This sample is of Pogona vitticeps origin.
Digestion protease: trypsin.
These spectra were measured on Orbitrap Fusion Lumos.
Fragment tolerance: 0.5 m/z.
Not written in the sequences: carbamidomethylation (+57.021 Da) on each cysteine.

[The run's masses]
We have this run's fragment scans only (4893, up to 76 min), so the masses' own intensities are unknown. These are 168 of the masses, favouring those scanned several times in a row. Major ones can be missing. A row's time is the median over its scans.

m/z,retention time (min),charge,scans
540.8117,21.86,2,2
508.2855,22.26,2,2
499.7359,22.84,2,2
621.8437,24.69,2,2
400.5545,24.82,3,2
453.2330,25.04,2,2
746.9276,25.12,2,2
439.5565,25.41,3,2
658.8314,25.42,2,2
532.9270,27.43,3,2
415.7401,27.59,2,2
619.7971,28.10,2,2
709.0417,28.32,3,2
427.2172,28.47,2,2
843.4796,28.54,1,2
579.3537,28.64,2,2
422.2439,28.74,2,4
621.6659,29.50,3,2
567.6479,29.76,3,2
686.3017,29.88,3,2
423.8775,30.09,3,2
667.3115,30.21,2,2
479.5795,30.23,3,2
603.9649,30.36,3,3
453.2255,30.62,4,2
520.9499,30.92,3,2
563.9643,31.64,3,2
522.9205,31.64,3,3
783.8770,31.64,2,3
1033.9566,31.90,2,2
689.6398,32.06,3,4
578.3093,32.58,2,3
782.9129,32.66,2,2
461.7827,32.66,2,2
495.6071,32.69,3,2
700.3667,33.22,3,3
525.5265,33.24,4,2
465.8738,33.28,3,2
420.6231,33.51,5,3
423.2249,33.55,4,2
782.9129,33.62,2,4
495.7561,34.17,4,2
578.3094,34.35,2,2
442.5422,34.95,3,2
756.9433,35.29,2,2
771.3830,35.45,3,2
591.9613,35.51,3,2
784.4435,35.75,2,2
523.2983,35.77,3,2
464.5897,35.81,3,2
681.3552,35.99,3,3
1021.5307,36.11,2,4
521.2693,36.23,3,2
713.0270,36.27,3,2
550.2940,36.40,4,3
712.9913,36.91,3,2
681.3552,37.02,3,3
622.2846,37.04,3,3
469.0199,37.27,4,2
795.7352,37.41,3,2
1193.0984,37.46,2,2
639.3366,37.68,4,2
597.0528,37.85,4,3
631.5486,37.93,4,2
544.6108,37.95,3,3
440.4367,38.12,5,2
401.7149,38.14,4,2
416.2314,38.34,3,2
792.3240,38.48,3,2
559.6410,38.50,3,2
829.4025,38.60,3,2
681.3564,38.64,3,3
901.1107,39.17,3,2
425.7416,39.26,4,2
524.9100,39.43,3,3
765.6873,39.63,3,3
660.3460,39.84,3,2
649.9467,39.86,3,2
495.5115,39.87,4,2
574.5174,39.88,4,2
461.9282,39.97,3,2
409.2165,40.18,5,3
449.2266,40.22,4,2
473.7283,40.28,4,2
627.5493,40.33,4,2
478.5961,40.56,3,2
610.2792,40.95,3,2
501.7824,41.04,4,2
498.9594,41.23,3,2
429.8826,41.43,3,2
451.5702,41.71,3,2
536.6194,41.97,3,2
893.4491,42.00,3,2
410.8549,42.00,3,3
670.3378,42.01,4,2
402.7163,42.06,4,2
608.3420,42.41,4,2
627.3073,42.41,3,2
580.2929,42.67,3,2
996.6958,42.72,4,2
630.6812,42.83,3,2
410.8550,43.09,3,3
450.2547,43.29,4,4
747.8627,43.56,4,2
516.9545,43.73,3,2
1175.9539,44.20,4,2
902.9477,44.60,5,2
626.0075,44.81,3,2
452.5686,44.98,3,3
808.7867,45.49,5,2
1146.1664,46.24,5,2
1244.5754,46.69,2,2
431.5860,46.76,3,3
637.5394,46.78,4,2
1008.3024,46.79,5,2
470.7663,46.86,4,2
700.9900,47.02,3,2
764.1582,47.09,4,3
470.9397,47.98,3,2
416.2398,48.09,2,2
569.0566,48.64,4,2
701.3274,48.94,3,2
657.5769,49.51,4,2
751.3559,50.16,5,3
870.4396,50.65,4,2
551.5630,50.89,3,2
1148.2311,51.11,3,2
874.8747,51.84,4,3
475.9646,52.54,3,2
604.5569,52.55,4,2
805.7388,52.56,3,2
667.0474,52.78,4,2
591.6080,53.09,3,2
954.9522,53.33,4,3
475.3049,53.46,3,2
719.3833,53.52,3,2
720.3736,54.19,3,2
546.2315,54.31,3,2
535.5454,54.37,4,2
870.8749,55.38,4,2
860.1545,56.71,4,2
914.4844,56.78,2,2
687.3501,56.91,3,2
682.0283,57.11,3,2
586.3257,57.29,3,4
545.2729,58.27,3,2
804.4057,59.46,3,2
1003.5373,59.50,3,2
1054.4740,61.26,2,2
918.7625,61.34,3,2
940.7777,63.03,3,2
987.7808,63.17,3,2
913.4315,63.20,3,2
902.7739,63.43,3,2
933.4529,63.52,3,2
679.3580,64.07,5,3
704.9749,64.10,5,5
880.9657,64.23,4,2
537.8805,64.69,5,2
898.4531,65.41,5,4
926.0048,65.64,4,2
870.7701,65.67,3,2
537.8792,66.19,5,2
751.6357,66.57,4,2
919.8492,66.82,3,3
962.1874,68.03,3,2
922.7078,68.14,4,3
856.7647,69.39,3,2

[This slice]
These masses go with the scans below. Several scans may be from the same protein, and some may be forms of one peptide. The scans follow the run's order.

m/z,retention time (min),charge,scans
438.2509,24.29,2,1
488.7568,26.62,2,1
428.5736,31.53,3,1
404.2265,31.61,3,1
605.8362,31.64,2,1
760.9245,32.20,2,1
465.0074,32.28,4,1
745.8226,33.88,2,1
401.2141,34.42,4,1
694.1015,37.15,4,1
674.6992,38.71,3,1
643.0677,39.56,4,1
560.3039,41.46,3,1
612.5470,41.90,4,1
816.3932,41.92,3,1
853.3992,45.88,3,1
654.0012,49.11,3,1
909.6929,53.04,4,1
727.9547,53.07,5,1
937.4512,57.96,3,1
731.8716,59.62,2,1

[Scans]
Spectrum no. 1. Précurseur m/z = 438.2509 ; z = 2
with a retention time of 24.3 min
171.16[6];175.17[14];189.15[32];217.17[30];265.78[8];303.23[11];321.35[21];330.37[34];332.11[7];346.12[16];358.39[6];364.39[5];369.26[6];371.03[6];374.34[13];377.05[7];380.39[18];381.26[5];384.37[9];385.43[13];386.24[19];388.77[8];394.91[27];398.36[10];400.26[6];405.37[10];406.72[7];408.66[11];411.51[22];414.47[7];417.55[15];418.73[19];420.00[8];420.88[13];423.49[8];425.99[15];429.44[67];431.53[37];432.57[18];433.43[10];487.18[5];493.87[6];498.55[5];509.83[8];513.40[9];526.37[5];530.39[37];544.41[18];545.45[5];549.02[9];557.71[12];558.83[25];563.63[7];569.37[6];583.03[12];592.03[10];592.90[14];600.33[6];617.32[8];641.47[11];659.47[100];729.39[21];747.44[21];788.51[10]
Peptide call: SELKDRK, probability 0.95
Source protein: Centlein isoform X1 (CNTLN, A0A6J0TXT7)
Ions assigned: y2 at 303.23 | y5 at 659.47 | y6 at 788.51 | y6(2+) at 394.91 | b2 at 217.17 | b6 at 729.39 | y3-18 at 400.26 | y5-18 at 641.47 | a2 at 189.15 | b3 or y5(2+) at 330.37 | prec-18(2+) at 429.44

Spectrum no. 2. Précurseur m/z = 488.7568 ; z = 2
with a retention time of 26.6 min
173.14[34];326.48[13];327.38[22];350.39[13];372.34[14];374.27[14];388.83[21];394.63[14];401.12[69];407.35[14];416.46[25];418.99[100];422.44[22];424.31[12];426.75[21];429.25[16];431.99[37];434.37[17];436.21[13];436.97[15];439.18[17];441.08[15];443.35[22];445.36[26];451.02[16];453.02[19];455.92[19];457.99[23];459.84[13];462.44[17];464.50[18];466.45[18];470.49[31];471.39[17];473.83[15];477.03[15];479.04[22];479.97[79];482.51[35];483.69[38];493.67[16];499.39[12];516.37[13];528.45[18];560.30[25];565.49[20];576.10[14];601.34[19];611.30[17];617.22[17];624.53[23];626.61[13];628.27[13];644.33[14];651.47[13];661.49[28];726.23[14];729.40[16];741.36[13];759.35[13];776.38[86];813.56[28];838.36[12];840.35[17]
Peptide call: SLDTQKER, probability 0.80 or another sequence or form, probability 0.20
Source protein: Leucine carboxyl methyltransferase 1 (LCMT1, A0A6J0UIM6), if the peptide is right
Ions assigned: y3 at 431.99 | y4 at 560.30 | y5 at 661.49 | y6 at 776.38 | y6(2+) at 388.83 | y7(2+) at 445.36 | a2 at 173.14 | prec-18(2+) at 479.97

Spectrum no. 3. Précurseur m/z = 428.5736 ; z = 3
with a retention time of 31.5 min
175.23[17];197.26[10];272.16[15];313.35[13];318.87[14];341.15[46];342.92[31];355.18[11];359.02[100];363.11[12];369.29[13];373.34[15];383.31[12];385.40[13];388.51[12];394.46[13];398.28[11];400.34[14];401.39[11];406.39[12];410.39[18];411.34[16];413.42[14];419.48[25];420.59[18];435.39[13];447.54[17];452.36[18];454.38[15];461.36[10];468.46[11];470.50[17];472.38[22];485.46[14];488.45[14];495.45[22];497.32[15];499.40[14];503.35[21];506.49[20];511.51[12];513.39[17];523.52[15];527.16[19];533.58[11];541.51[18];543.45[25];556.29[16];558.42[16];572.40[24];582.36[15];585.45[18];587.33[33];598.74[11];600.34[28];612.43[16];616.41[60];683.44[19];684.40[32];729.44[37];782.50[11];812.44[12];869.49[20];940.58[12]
Peptide call: LSAISLGQGQGPR, probability 0.45 or NSVVLSWQPPR picked at isotope +1, probability 0.10 or another sequence or form, probability 0.45
Different peptides fit this precursor.
Source protein: Dynein axonemal heavy chain 1 isoform X1 (DNAH1, A0A6J0UH99), if the peptide is right
Ions assigned for the first candidate: y1 at 175.23 | y8 at 812.44 | b5 at 472.38 | b6 at 585.45 | y2 or b3 at 272.16

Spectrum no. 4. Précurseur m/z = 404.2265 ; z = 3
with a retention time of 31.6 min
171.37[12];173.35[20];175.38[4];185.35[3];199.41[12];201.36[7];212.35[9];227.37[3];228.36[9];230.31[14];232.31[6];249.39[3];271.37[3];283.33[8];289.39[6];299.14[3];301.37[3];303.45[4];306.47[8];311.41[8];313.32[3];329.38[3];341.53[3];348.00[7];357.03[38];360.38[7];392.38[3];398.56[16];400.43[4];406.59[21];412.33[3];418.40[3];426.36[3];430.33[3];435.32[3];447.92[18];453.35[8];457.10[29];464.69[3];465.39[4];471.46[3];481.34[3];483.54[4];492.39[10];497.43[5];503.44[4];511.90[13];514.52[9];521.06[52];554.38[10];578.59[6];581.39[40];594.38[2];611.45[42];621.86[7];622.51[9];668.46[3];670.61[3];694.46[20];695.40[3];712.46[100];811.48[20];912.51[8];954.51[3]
Peptide call: GLGATVTGGHKGR, probability 0.99
Source protein: Myelin proteolipid protein isoform X1 (PLP1, A0ABM5EVG8)
Ions assigned: y2 at 232.31 | y3 at 360.38 | y4 at 497.43 | y5 at 554.38 | y6 at 611.45 | y6(2+) at 306.47 | y7 at 712.46 | y7(2+) at 357.03 | y8 at 811.48 | y8(2+) at 406.59 | y9 at 912.51 | y9(2+) at 457.10 | y10(2+) at 492.39 | y11(2+) at 521.06 | b5 at 400.43 | b8(2+) at 329.38 | b10(2+) at 426.36 | y6-17 at 594.38 | y7-18 at 694.46 | y9-18(2+) at 447.92 | y11-18(2+) at 511.90 | prec-18(3+) at 398.56

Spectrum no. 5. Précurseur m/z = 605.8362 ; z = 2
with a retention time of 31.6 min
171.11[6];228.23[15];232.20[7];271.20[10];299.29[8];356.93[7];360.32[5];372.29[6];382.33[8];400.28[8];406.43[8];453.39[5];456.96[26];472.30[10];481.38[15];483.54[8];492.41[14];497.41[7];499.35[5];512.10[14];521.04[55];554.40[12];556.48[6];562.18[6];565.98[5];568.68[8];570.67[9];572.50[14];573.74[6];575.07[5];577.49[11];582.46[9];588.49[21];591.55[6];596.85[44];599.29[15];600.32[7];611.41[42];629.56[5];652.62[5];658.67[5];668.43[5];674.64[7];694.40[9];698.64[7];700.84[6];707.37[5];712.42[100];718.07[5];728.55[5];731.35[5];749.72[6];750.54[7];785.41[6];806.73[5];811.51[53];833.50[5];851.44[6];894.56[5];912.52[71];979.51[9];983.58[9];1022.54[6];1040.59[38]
Same neutral mass as scan 4, in a different charge state and at about the same time. Recurring here: scan 4's y7, y7(2+), y8, y8(2+), y9, y9(2+), y10(2+) and y11(2+).
Peptide call: GLGATVTGGHKGR, probability 0.99
Source protein: Myelin proteolipid protein isoform X1 (PLP1, A0ABM5EVG8)
Ions assigned: y2 at 232.20 | y3 at 360.32 | y4 at 497.41 | y5 at 554.40 | y6 at 611.41 | y7 at 712.42 | y7(2+) at 356.93 | y8 at 811.51 | y8(2+) at 406.43 | y9 at 912.52 | y9(2+) at 456.96 | y10 at 983.58 | y10(2+) at 492.41 | y11 at 1040.59 | y11(2+) at 521.04 | y12(2+) at 577.49 | b2 at 171.11 | b3 at 228.23 | b4 at 299.29 | b5 at 400.28 | b6 at 499.35 | b10 at 851.44 | b11 at 979.51 | y7-18 at 694.40 | y9-18 at 894.56 | y10-18(2+) at 483.54 | y11-18 at 1022.54 | b5-18 at 382.33 | b7-18 at 582.46 | b10-18 at 833.50 | a4 at 271.20 | a5 at 372.29 | b6-18 or b11-18(2+) at 481.38 | prec-18(2+) at 596.85

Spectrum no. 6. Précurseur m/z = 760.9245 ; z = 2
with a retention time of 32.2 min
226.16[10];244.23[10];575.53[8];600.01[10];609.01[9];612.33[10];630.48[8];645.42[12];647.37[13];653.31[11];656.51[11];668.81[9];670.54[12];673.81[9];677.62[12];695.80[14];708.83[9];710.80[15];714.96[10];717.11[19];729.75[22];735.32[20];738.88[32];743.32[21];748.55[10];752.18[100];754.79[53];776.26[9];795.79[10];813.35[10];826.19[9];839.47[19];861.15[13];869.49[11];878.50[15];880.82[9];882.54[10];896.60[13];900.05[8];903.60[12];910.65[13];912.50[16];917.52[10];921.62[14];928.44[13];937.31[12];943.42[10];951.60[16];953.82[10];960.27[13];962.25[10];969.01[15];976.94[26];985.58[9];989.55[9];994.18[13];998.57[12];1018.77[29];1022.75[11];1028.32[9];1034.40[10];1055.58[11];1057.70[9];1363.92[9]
Against scan 5, this peptide measures about 310.18 Da heavier. Moved by the same mass, divided by the ion's charge: that scan's y3 to 670.54 (y6 here), y6 to 921.62 (y9 here), y7 to 1022.75 (y10 here), y10(2+) to 647.37 (y13(2+) here).
Peptide call: GLGATVTGGHKGRGPR, probability 0.90
Source protein: Myelin proteolipid protein isoform X1 (PLP1, A0ABM5EVG8)
Ions assigned: y6 at 670.54 | y9 at 921.62 | y10 at 1022.75 | y13(2+) at 647.37 | y6-17 at 653.31 | prec-18(2+) at 752.18

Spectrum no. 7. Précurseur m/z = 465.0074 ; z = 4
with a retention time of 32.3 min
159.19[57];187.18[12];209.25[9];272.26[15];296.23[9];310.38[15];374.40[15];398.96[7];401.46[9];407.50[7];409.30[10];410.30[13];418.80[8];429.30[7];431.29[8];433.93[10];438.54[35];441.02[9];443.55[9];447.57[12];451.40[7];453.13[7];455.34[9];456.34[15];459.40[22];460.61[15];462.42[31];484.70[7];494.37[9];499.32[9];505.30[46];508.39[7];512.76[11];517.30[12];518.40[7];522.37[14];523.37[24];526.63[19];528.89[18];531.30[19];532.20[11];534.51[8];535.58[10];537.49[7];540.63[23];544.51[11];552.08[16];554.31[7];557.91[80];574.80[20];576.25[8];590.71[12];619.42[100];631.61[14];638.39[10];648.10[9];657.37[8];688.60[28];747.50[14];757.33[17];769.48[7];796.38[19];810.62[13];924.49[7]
Peptide call: SVSAHNLSADKKPLHPR, probability 0.99
Source protein: Metabotropic glycine receptor (GPR158, A0A6J0U8M7)
Ions assigned: y2 at 272.26 | y3 at 409.30 | y4 at 522.37 | y5 at 619.42 | y5(2+) at 310.38 | y6 at 747.50 | y6(2+) at 374.40 | y7(2+) at 438.54 | y9(2+) at 531.30 | y10(2+) at 574.80 | y11(2+) at 631.61 | y12(2+) at 688.60 | y15(3+) at 557.91 | b2 at 187.18 | b8 at 796.38 | b8(2+) at 398.96 | a2 at 159.19 | y13(3+) or y4-17 at 505.30

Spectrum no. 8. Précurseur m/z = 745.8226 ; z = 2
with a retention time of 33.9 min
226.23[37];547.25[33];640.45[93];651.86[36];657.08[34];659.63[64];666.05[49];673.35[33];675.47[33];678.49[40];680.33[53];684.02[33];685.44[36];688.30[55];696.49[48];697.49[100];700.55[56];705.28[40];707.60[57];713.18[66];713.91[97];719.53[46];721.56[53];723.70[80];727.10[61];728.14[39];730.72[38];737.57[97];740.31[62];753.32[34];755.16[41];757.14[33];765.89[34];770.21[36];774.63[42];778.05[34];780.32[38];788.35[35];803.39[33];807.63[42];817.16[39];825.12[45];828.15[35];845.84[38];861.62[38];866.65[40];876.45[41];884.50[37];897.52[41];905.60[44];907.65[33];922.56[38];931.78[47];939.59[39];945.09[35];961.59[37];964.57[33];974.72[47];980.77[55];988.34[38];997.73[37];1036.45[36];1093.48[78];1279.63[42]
Peptide call: PNWGGGNKCGACGR, probability 0.90
Source protein: Cysteine and glycine-rich protein 2 (CSRP2, A0A6J0UGQ3)
Ions assigned: y6 at 680.33 | y8 at 922.56 | y10 at 1036.45 | y11 at 1093.48 | y11(2+) at 547.25 | y12 at 1279.63 | y12(2+) at 640.45 | y13(2+) at 697.49

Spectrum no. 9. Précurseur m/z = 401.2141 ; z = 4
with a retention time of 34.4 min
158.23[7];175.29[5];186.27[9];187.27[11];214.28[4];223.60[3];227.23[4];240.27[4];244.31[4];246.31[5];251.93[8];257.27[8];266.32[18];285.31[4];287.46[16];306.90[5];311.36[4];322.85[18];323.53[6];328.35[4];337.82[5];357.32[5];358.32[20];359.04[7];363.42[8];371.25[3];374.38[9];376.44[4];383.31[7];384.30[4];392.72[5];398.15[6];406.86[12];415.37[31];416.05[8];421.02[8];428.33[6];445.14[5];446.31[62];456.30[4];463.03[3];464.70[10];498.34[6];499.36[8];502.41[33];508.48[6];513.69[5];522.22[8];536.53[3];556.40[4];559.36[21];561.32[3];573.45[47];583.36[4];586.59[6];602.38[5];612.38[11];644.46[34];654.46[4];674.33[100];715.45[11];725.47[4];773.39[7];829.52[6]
Peptide call: SRSDIDVNAAAGAKAR, probability 0.99
Source protein: CLIP-associating protein 2 isoform X1 (CLASP2, A0ABM5GQP6)
Ions assigned: y1 at 175.29 | y2 at 246.31 | y3 at 374.38 | y5 at 502.41 | y6 at 573.45 | y6(2+) at 287.46 | y7 at 644.46 | y7(2+) at 322.85 | y8 at 715.45 | y8(2+) at 358.32 | y9 at 829.52 | y9(2+) at 415.37 | y10(2+) at 464.70 | b2 at 244.31 | b4 at 446.31 | b5 at 559.36 | b6 at 674.33 | b7 at 773.39 | y3-17 at 357.32 | y6-17 at 556.40 | b2-17 at 227.23

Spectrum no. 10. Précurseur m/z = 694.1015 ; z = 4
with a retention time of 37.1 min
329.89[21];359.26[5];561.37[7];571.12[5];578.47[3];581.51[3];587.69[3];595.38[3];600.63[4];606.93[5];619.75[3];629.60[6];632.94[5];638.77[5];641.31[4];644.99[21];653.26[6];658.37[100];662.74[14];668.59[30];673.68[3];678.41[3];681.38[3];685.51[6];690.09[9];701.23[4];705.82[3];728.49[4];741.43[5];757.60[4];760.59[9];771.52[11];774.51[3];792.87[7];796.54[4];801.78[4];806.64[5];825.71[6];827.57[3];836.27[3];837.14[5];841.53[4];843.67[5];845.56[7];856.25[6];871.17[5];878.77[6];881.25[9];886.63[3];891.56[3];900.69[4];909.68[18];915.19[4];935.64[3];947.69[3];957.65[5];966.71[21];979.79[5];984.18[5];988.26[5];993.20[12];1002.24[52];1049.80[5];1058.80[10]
Peptide call: FVNKLGHQTKSTSSSSAGNALPSDSPR, probability 0.99
Source protein: Metabotropic glycine receptor (GPR158, A0A6J0U8M7)
Ions assigned: y3 at 359.26 | y5 at 561.37 | y6 at 658.37 | y6(2+) at 329.89 | y7 at 771.52 | b7 at 796.54 | b17(2+) at 881.25 | b18(2+) at 909.68 | b19(2+) at 966.71 | b19(3+) at 644.99 | b20(2+) at 1002.24 | b20(3+) at 668.59 | b21(2+) at 1058.80 | b20-18(2+) at 993.20 | prec-18(4+) at 690.09

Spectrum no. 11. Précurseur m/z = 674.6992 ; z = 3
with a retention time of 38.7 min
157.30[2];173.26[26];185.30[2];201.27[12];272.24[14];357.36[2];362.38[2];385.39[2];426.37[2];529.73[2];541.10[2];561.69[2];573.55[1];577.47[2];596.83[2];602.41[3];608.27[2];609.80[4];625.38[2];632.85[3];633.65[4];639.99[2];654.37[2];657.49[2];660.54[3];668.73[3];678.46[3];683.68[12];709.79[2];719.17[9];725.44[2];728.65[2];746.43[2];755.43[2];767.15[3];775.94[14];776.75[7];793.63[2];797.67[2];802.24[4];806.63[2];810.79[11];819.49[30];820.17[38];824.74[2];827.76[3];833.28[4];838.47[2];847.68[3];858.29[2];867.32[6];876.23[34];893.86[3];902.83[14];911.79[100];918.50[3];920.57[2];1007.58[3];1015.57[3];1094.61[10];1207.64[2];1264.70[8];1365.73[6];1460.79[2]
Peptide call: SIALSNATGLSSNKTSKSQK, probability 0.99
Source protein: Metabotropic glycine receptor (GPR158, A0A6J0U8M7)
Ions assigned: y3 at 362.38 | y6 at 678.46 | y7 at 806.63 | y8 at 920.57 | y9 at 1007.58 | y10 at 1094.61 | y11 at 1207.64 | y12 at 1264.70 | y12(2+) at 632.85 | y13 at 1365.73 | y13(2+) at 683.68 | y14(2+) at 719.17 | y15(2+) at 775.94 | y16(2+) at 819.49 | y17(2+) at 876.23 | y18(2+) at 911.79 | b2 at 201.27 | b3 at 272.24 | b7 at 657.49 | b11 at 1015.57 | y16-18(2+) or y16-17(2+) at 810.79 | y18-18(2+) or y18-17(2+) at 902.83 | prec-18(3+) at 668.73

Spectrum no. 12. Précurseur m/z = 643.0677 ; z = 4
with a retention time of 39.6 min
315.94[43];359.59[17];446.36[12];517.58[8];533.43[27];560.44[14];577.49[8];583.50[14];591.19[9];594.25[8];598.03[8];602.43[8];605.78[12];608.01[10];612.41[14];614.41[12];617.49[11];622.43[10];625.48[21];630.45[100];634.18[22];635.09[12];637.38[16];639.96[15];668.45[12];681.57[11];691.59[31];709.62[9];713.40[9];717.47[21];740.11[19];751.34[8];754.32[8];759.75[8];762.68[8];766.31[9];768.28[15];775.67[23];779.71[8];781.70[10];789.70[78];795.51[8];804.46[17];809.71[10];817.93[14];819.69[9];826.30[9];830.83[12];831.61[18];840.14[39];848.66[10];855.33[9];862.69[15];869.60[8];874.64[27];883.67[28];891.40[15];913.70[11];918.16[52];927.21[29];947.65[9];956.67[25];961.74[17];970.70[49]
Peptide call: TDTRGTYSTLREPVTSSSPSSPSR, probability 0.99
Source protein: Sorbin and SH3 domain-containing protein 2 isoform X3 (SORBS2, A0ABM5GIN2)
Ions assigned: y4 at 446.36 | y5 at 533.43 | y6 at 630.45 | y6(2+) at 315.94 | y7 at 717.47 | y8 at 804.46 | y21(3+) at 751.34 | b7 at 795.51 | b12(2+) at 691.59 | b13(2+) at 740.11 | b14(2+) at 789.70 | b15(2+) at 840.14 | b16(2+) at 883.67 | b17(2+) at 927.21 | b18(2+) at 970.70 | y6-18 at 612.41 | b6-18 at 614.41 | b17-18(2+) at 918.16

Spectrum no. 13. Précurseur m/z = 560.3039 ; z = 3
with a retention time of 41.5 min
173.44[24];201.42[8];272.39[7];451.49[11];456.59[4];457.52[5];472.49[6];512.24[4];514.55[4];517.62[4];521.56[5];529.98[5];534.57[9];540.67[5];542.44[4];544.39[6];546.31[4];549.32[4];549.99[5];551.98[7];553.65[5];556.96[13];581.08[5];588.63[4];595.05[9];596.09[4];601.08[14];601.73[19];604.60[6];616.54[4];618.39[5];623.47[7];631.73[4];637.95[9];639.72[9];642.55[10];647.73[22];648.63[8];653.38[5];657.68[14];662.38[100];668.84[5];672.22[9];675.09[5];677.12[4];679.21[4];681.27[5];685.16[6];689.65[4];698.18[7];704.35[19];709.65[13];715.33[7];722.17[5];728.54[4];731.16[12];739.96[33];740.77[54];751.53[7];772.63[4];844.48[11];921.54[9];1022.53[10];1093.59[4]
Relative to scan 11, the neutral mass is about 343.19 Da lighter. The peaks in common include scan 11's b2, b3 and b7. Shifted by that mass, divided by the ion's charge: scan 11's y10 to 751.53 (y7 here), y12 to 921.54 (y9 here), y13 to 1022.53 (y10 here), y15(2+) to 604.60 (y12(2+) here), y17(2+) to 704.35 (y14(2+) here).
Peptide call: SIALSNATGLSSNKTSK, probability 0.99
Source protein: Metabotropic glycine receptor (GPR158, A0A6J0U8M7)
Ions assigned: y7 at 751.53 | y9 at 921.54 | y10 at 1022.53 | y11 at 1093.59 | y12(2+) at 604.60 | y14(2+) at 704.35 | y15(2+) at 739.96 | b2 at 201.42 | b3 at 272.39 | b5 at 472.49 | b7 at 657.68 | b12(2+) at 551.98 | y15-18(2+) at 731.16

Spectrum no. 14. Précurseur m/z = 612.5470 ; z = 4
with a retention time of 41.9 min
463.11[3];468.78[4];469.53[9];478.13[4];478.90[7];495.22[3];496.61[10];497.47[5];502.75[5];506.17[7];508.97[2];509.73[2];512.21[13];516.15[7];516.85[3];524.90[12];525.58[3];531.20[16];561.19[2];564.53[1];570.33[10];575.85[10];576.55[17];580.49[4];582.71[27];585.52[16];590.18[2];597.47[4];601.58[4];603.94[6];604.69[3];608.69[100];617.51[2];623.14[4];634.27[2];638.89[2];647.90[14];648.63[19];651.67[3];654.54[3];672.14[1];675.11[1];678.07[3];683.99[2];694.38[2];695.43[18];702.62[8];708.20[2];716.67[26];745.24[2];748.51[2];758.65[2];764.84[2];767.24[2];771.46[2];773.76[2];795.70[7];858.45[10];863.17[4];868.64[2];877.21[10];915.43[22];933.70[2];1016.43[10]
Peptide call: EGNVRVSRELPGHTGYLSCCR, probability 0.99
Source protein: Guanine nucleotide-binding protein subunit beta-4 (GNB4, A0ABM5G3V1)
Ions assigned: y3 at 495.22 | y5 at 695.43 | y6 at 858.45 | y7 at 915.43 | y8 at 1016.43 | y11(2+) at 654.54 | b12(2+) at 647.90 | b15(2+) at 795.70 | b16(2+) at 877.21 | b13(2+) or y18(3+) at 716.67

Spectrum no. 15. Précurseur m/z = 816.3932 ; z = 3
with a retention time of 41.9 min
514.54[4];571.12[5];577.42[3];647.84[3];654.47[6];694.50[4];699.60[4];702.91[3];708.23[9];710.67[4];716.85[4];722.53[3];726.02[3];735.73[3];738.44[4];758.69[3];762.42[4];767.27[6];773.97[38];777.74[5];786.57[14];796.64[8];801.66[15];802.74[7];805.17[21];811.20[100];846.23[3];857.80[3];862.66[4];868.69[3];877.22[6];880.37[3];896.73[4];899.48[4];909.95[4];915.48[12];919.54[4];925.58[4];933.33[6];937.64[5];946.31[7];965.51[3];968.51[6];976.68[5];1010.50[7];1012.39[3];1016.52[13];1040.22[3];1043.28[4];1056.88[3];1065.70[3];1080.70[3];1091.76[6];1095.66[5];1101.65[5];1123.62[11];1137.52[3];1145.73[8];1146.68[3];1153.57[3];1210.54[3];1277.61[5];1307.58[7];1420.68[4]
Same neutral mass as scan 14, at another charge and at about the same time. The peaks in common include scan 14's y7, y8 and y11(2+).
Peptide call: EGNVRVSRELPGHTGYLSCCR, probability 0.99
Source protein: Guanine nucleotide-binding protein subunit beta-4 (GNB4, A0ABM5G3V1)
Ions assigned: y7 at 915.48 | y8 at 1016.52 | y9 at 1153.57 | y10 at 1210.54 | y11 at 1307.58 | y11(2+) at 654.47 | y12 at 1420.68 | b10-17 at 1123.62 | b15-18(2+) at 786.57

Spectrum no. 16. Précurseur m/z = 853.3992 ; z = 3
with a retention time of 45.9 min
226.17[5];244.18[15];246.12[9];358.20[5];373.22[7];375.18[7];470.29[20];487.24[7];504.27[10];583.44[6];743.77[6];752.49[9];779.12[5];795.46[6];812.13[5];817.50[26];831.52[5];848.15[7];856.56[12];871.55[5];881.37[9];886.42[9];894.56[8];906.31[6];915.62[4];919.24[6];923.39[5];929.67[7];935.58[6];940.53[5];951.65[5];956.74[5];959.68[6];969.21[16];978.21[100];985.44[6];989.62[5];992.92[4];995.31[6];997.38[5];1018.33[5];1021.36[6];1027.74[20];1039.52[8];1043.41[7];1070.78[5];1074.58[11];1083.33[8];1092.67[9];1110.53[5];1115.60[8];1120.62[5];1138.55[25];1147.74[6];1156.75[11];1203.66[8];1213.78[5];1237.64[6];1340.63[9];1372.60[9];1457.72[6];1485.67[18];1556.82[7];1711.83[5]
Peptide call: MNEEVPATESEHETGVPHLPEPK picked at isotope +1, probability 0.99
Source protein: T-kininogen 1-like (LOC110088341, A0A6J0V005)
Ions assigned: y2 at 244.18 | y3 at 373.22 | y4 at 470.29 | y5 at 583.44 | y7 at 817.50 | y10 at 1074.58 | y11 at 1203.66 | y12 at 1340.63 | y14 at 1556.82 | y14(2+) at 779.12 | y17(2+) at 929.67 | y18(2+) at 978.21 | y19(2+) at 1027.74 | y21(2+) at 1156.75 | y22(2+) at 1213.78 | b2 at 246.12 | b3 at 375.18 | b4 at 504.27 | y2-18 at 226.17 | y18-18(2+) at 969.21 | y21-18(2+) at 1147.74 | b3-17 at 358.20

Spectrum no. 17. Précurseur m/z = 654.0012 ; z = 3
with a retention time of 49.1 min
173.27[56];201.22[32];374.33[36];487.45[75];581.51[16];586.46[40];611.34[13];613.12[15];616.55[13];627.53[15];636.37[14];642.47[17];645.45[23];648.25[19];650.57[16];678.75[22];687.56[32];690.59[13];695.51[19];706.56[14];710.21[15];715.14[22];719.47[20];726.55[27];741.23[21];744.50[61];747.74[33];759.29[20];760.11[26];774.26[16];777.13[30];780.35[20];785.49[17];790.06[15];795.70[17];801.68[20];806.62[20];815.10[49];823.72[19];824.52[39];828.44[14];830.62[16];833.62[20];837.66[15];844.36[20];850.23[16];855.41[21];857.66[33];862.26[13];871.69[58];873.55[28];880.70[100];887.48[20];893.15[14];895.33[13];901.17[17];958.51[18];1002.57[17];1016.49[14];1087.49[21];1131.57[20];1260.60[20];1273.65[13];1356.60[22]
Peptide call: SLLEEKEEEEGTVLAQR, probability 0.99
Source protein: Metabotropic glycine receptor (GPR158, A0A6J0U8M7)
Ions assigned: y3 at 374.33 | y4 at 487.45 | y5 at 586.46 | y6 at 687.56 | y7 at 744.50 | y8 at 873.55 | y9 at 1002.57 | y10 at 1131.57 | y11 at 1260.60 | y15(2+) at 880.70 | b2 at 201.22 | b8 at 958.51 | b9 at 1087.49 | b11 at 1273.65 | y7-18 at 726.55 | y14-18(2+) at 815.10 | y15-18(2+) at 871.69 | a2 at 173.27 | prec-18(3+) at 648.25

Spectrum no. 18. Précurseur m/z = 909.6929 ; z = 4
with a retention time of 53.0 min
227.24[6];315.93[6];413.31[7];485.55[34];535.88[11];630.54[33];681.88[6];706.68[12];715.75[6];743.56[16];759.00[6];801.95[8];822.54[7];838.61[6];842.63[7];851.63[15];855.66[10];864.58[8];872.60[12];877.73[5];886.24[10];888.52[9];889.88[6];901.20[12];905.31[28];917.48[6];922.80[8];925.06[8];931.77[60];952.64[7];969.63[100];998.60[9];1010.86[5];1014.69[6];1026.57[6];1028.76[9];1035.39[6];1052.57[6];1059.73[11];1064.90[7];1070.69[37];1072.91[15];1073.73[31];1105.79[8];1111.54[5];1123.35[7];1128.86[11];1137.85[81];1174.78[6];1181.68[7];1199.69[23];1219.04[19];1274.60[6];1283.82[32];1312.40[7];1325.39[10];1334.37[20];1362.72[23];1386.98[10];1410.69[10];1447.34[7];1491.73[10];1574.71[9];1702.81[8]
Peptide call: SMTSNSQKPLASRVDVCPWEYETPELPKTER, probability 0.99
Source protein: Metabotropic glycine receptor (GPR158, A0A6J0U8M7)
Ions assigned: y5 at 630.54 | y5(2+) at 315.93 | y6 at 743.56 | y7 at 872.60 | y8 at 969.63 | y8(2+) at 485.55 | y9 at 1070.69 | y9(2+) at 535.88 | y10 at 1199.69 | y11 at 1362.72 | y11(2+) at 681.88 | y12 at 1491.73 | y23(2+) at 1386.98 | y23(3+) at 925.06 | b8 at 864.58 | b15(2+) at 801.95 | b16(2+) at 851.63 | b17(2+) at 931.77 | b19(2+) at 1072.91 | b20(2+) at 1137.85 | b21(2+) at 1219.04 | b22(2+) at 1283.82 | b23(2+) at 1334.37 | b25(2+) at 1447.34 | y8-17 at 952.64 | y9-18 at 1052.57 | y10-18 at 1181.68 | b16-18(2+) at 842.63 | b20-18(2+) at 1128.86 | b22-18(2+) at 1274.60 | b23-18(2+) at 1325.39 | prec-18(4+) at 905.31

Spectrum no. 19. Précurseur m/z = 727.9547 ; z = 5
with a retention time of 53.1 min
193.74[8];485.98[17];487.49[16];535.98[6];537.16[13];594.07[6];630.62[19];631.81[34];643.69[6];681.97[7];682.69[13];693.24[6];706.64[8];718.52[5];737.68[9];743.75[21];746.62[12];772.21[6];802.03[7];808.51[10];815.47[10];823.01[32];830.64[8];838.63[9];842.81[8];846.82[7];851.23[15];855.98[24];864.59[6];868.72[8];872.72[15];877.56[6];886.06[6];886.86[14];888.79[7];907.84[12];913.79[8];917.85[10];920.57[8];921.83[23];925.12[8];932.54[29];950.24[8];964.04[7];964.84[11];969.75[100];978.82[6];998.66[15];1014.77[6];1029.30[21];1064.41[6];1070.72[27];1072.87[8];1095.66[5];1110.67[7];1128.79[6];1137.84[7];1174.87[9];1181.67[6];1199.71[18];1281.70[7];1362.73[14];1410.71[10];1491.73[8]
Same neutral mass as scan 18, in a different charge state and at about the same time. Recurring here: that scan's y8, y9, y9(2+), y10, y11, y11(2+), y12 and y23(3+).
Peptide call: SMTSNSQKPLASRVDVCPWEYETPELPKTER, probability 0.90
Source protein: Metabotropic glycine receptor (GPR158, A0A6J0U8M7)
Ions assigned: y5 at 630.62 | y6 at 743.75 | y7 at 872.72 | y8 at 969.75 | y9 at 1070.72 | y9(2+) at 535.98 | y10 at 1199.71 | y11 at 1362.73 | y11(2+) at 681.97 | y12 at 1491.73 | y12(2+) at 746.62 | y21(2+) at 1281.70 | y23(3+) at 925.12 | b8 at 864.59 | b15(2+) at 802.03 | b20(2+) at 1137.84 | y10-18 at 1181.67 | b7-18 at 718.52 | b16-18(2+) at 842.81 | b19-18(2+) at 1064.41

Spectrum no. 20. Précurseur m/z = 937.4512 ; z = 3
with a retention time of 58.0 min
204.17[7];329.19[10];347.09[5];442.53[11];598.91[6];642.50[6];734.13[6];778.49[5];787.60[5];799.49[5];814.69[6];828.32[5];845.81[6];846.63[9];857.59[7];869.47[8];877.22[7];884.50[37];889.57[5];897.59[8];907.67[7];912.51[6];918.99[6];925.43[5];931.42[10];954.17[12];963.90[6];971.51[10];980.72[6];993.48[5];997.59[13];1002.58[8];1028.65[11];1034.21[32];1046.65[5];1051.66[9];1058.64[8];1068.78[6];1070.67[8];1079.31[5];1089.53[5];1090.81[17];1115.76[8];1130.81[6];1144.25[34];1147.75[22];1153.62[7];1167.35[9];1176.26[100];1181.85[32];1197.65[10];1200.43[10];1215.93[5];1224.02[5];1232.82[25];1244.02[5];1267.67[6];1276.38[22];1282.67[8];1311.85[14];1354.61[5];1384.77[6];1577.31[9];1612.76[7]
Peptide call: TSASIGNLCTDARM[Oxidation]YGVLPWNASPGR, probability 0.99
Source protein: Myelin proteolipid protein isoform X1 (PLP1, A0ABM5EVG8)
Ions assigned: y3 at 329.19 | y7 at 787.60 | y8 at 884.50 | y9 at 997.59 | y11 at 1153.62 | y17(2+) at 954.17 | y18(2+) at 1034.21 | y19(2+) at 1090.81 | y20(2+) at 1147.75 | y21(2+) at 1176.26 | y23(2+) at 1276.38 | y24(2+) at 1311.85 | b4 at 347.09 | b17(2+) at 907.67 | b18(2+) at 963.90 | y21-18(2+) at 1167.35 | y22(2+) or b23-18(2+) at 1232.82 | prec-18(3+) at 931.42

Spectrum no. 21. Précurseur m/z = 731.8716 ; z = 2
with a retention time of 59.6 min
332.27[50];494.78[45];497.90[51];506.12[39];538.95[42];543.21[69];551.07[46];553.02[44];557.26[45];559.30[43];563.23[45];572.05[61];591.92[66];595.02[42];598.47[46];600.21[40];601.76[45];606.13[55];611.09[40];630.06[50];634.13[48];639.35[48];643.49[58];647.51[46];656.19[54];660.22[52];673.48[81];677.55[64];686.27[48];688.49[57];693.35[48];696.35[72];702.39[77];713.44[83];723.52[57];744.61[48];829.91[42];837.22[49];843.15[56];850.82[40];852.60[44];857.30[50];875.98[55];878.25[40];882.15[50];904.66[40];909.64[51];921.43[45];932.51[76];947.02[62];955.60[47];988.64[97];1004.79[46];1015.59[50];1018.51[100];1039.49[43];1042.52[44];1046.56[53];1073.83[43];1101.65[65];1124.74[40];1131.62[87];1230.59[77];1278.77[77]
Peptide call: SPFICRLNLEDV, probability 0.99
Source protein: Adipocyte plasma membrane-associated protein (APMAP, A0A6J0TWE1)
Ions assigned: y6 at 702.39 | y8 at 1018.51 | y9 at 1131.62 | y10 at 1278.77 | y11(2+) at 688.49 | b3 at 332.27 | b9 at 1101.65 | b10 at 1230.59

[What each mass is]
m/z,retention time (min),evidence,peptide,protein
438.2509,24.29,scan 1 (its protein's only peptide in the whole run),SELKDRK,CNTLN (rests on one peptide)
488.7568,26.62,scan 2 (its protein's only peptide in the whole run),SLDTQKER (uncertain),"LCMT1, if the peptide is right (rests on one peptide)"
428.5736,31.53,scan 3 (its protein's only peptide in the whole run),LSAISLGQGQGPR (only a guess),"DNAH1, if the peptide is right (rests on one peptide)"
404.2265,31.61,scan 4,GLGATVTGGHKGR,PLP1
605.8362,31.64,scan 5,GLGATVTGGHKGR,PLP1
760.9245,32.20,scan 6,GLGATVTGGHKGRGPR,PLP1
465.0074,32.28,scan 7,SVSAHNLSADKKPLHPR,GPR158
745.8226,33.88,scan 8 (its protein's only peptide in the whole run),PNWGGGNKCGACGR,CSRP2 (rests on one peptide)
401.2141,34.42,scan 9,SRSDIDVNAAAGAKAR,CLASP2
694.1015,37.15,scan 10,FVNKLGHQTKSTSSSSAGNALPSDSPR,GPR158
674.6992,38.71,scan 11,SIALSNATGLSSNKTSKSQK,GPR158
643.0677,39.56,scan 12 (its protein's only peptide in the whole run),TDTRGTYSTLREPVTSSSPSSPSR,SORBS2 (rests on one peptide)
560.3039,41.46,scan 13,SIALSNATGLSSNKTSK,GPR158
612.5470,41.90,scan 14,EGNVRVSRELPGHTGYLSCCR,GNB4
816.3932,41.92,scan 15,EGNVRVSRELPGHTGYLSCCR,GNB4
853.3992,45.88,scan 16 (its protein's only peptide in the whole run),MNEEVPATESEHETGVPHLPEPK picked at isotope +1,T-kininogen 1-like (A0A6J0V005) (rests on one peptide)
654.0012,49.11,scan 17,SLLEEKEEEEGTVLAQR,GPR158
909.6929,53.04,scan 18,SMTSNSQKPLASRVDVCPWEYETPELPKTER,GPR158
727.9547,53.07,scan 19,SMTSNSQKPLASRVDVCPWEYETPELPKTER,GPR158
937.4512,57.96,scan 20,TSASIGNLCTDARM[Oxidation]YGVLPWNASPGR,PLP1
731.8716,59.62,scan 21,SPFICRLNLEDV,APMAP

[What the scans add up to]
- Scans 4, 5, 6 and 20: 3 peptides of Myelin proteolipid protein isoform X1 (PLP1, A0ABM5EVG8). These scans cover residues 148-163 and 229-254 of its 313 residues.
- Scans 7, 10, 11, 13, 17, 18 and 19: 6 peptides of Metabotropic glycine receptor (GPR158, A0A6J0U8M7). These scans cover residues 63-79, 877-893 and 1124-1201 of its 1201 residues.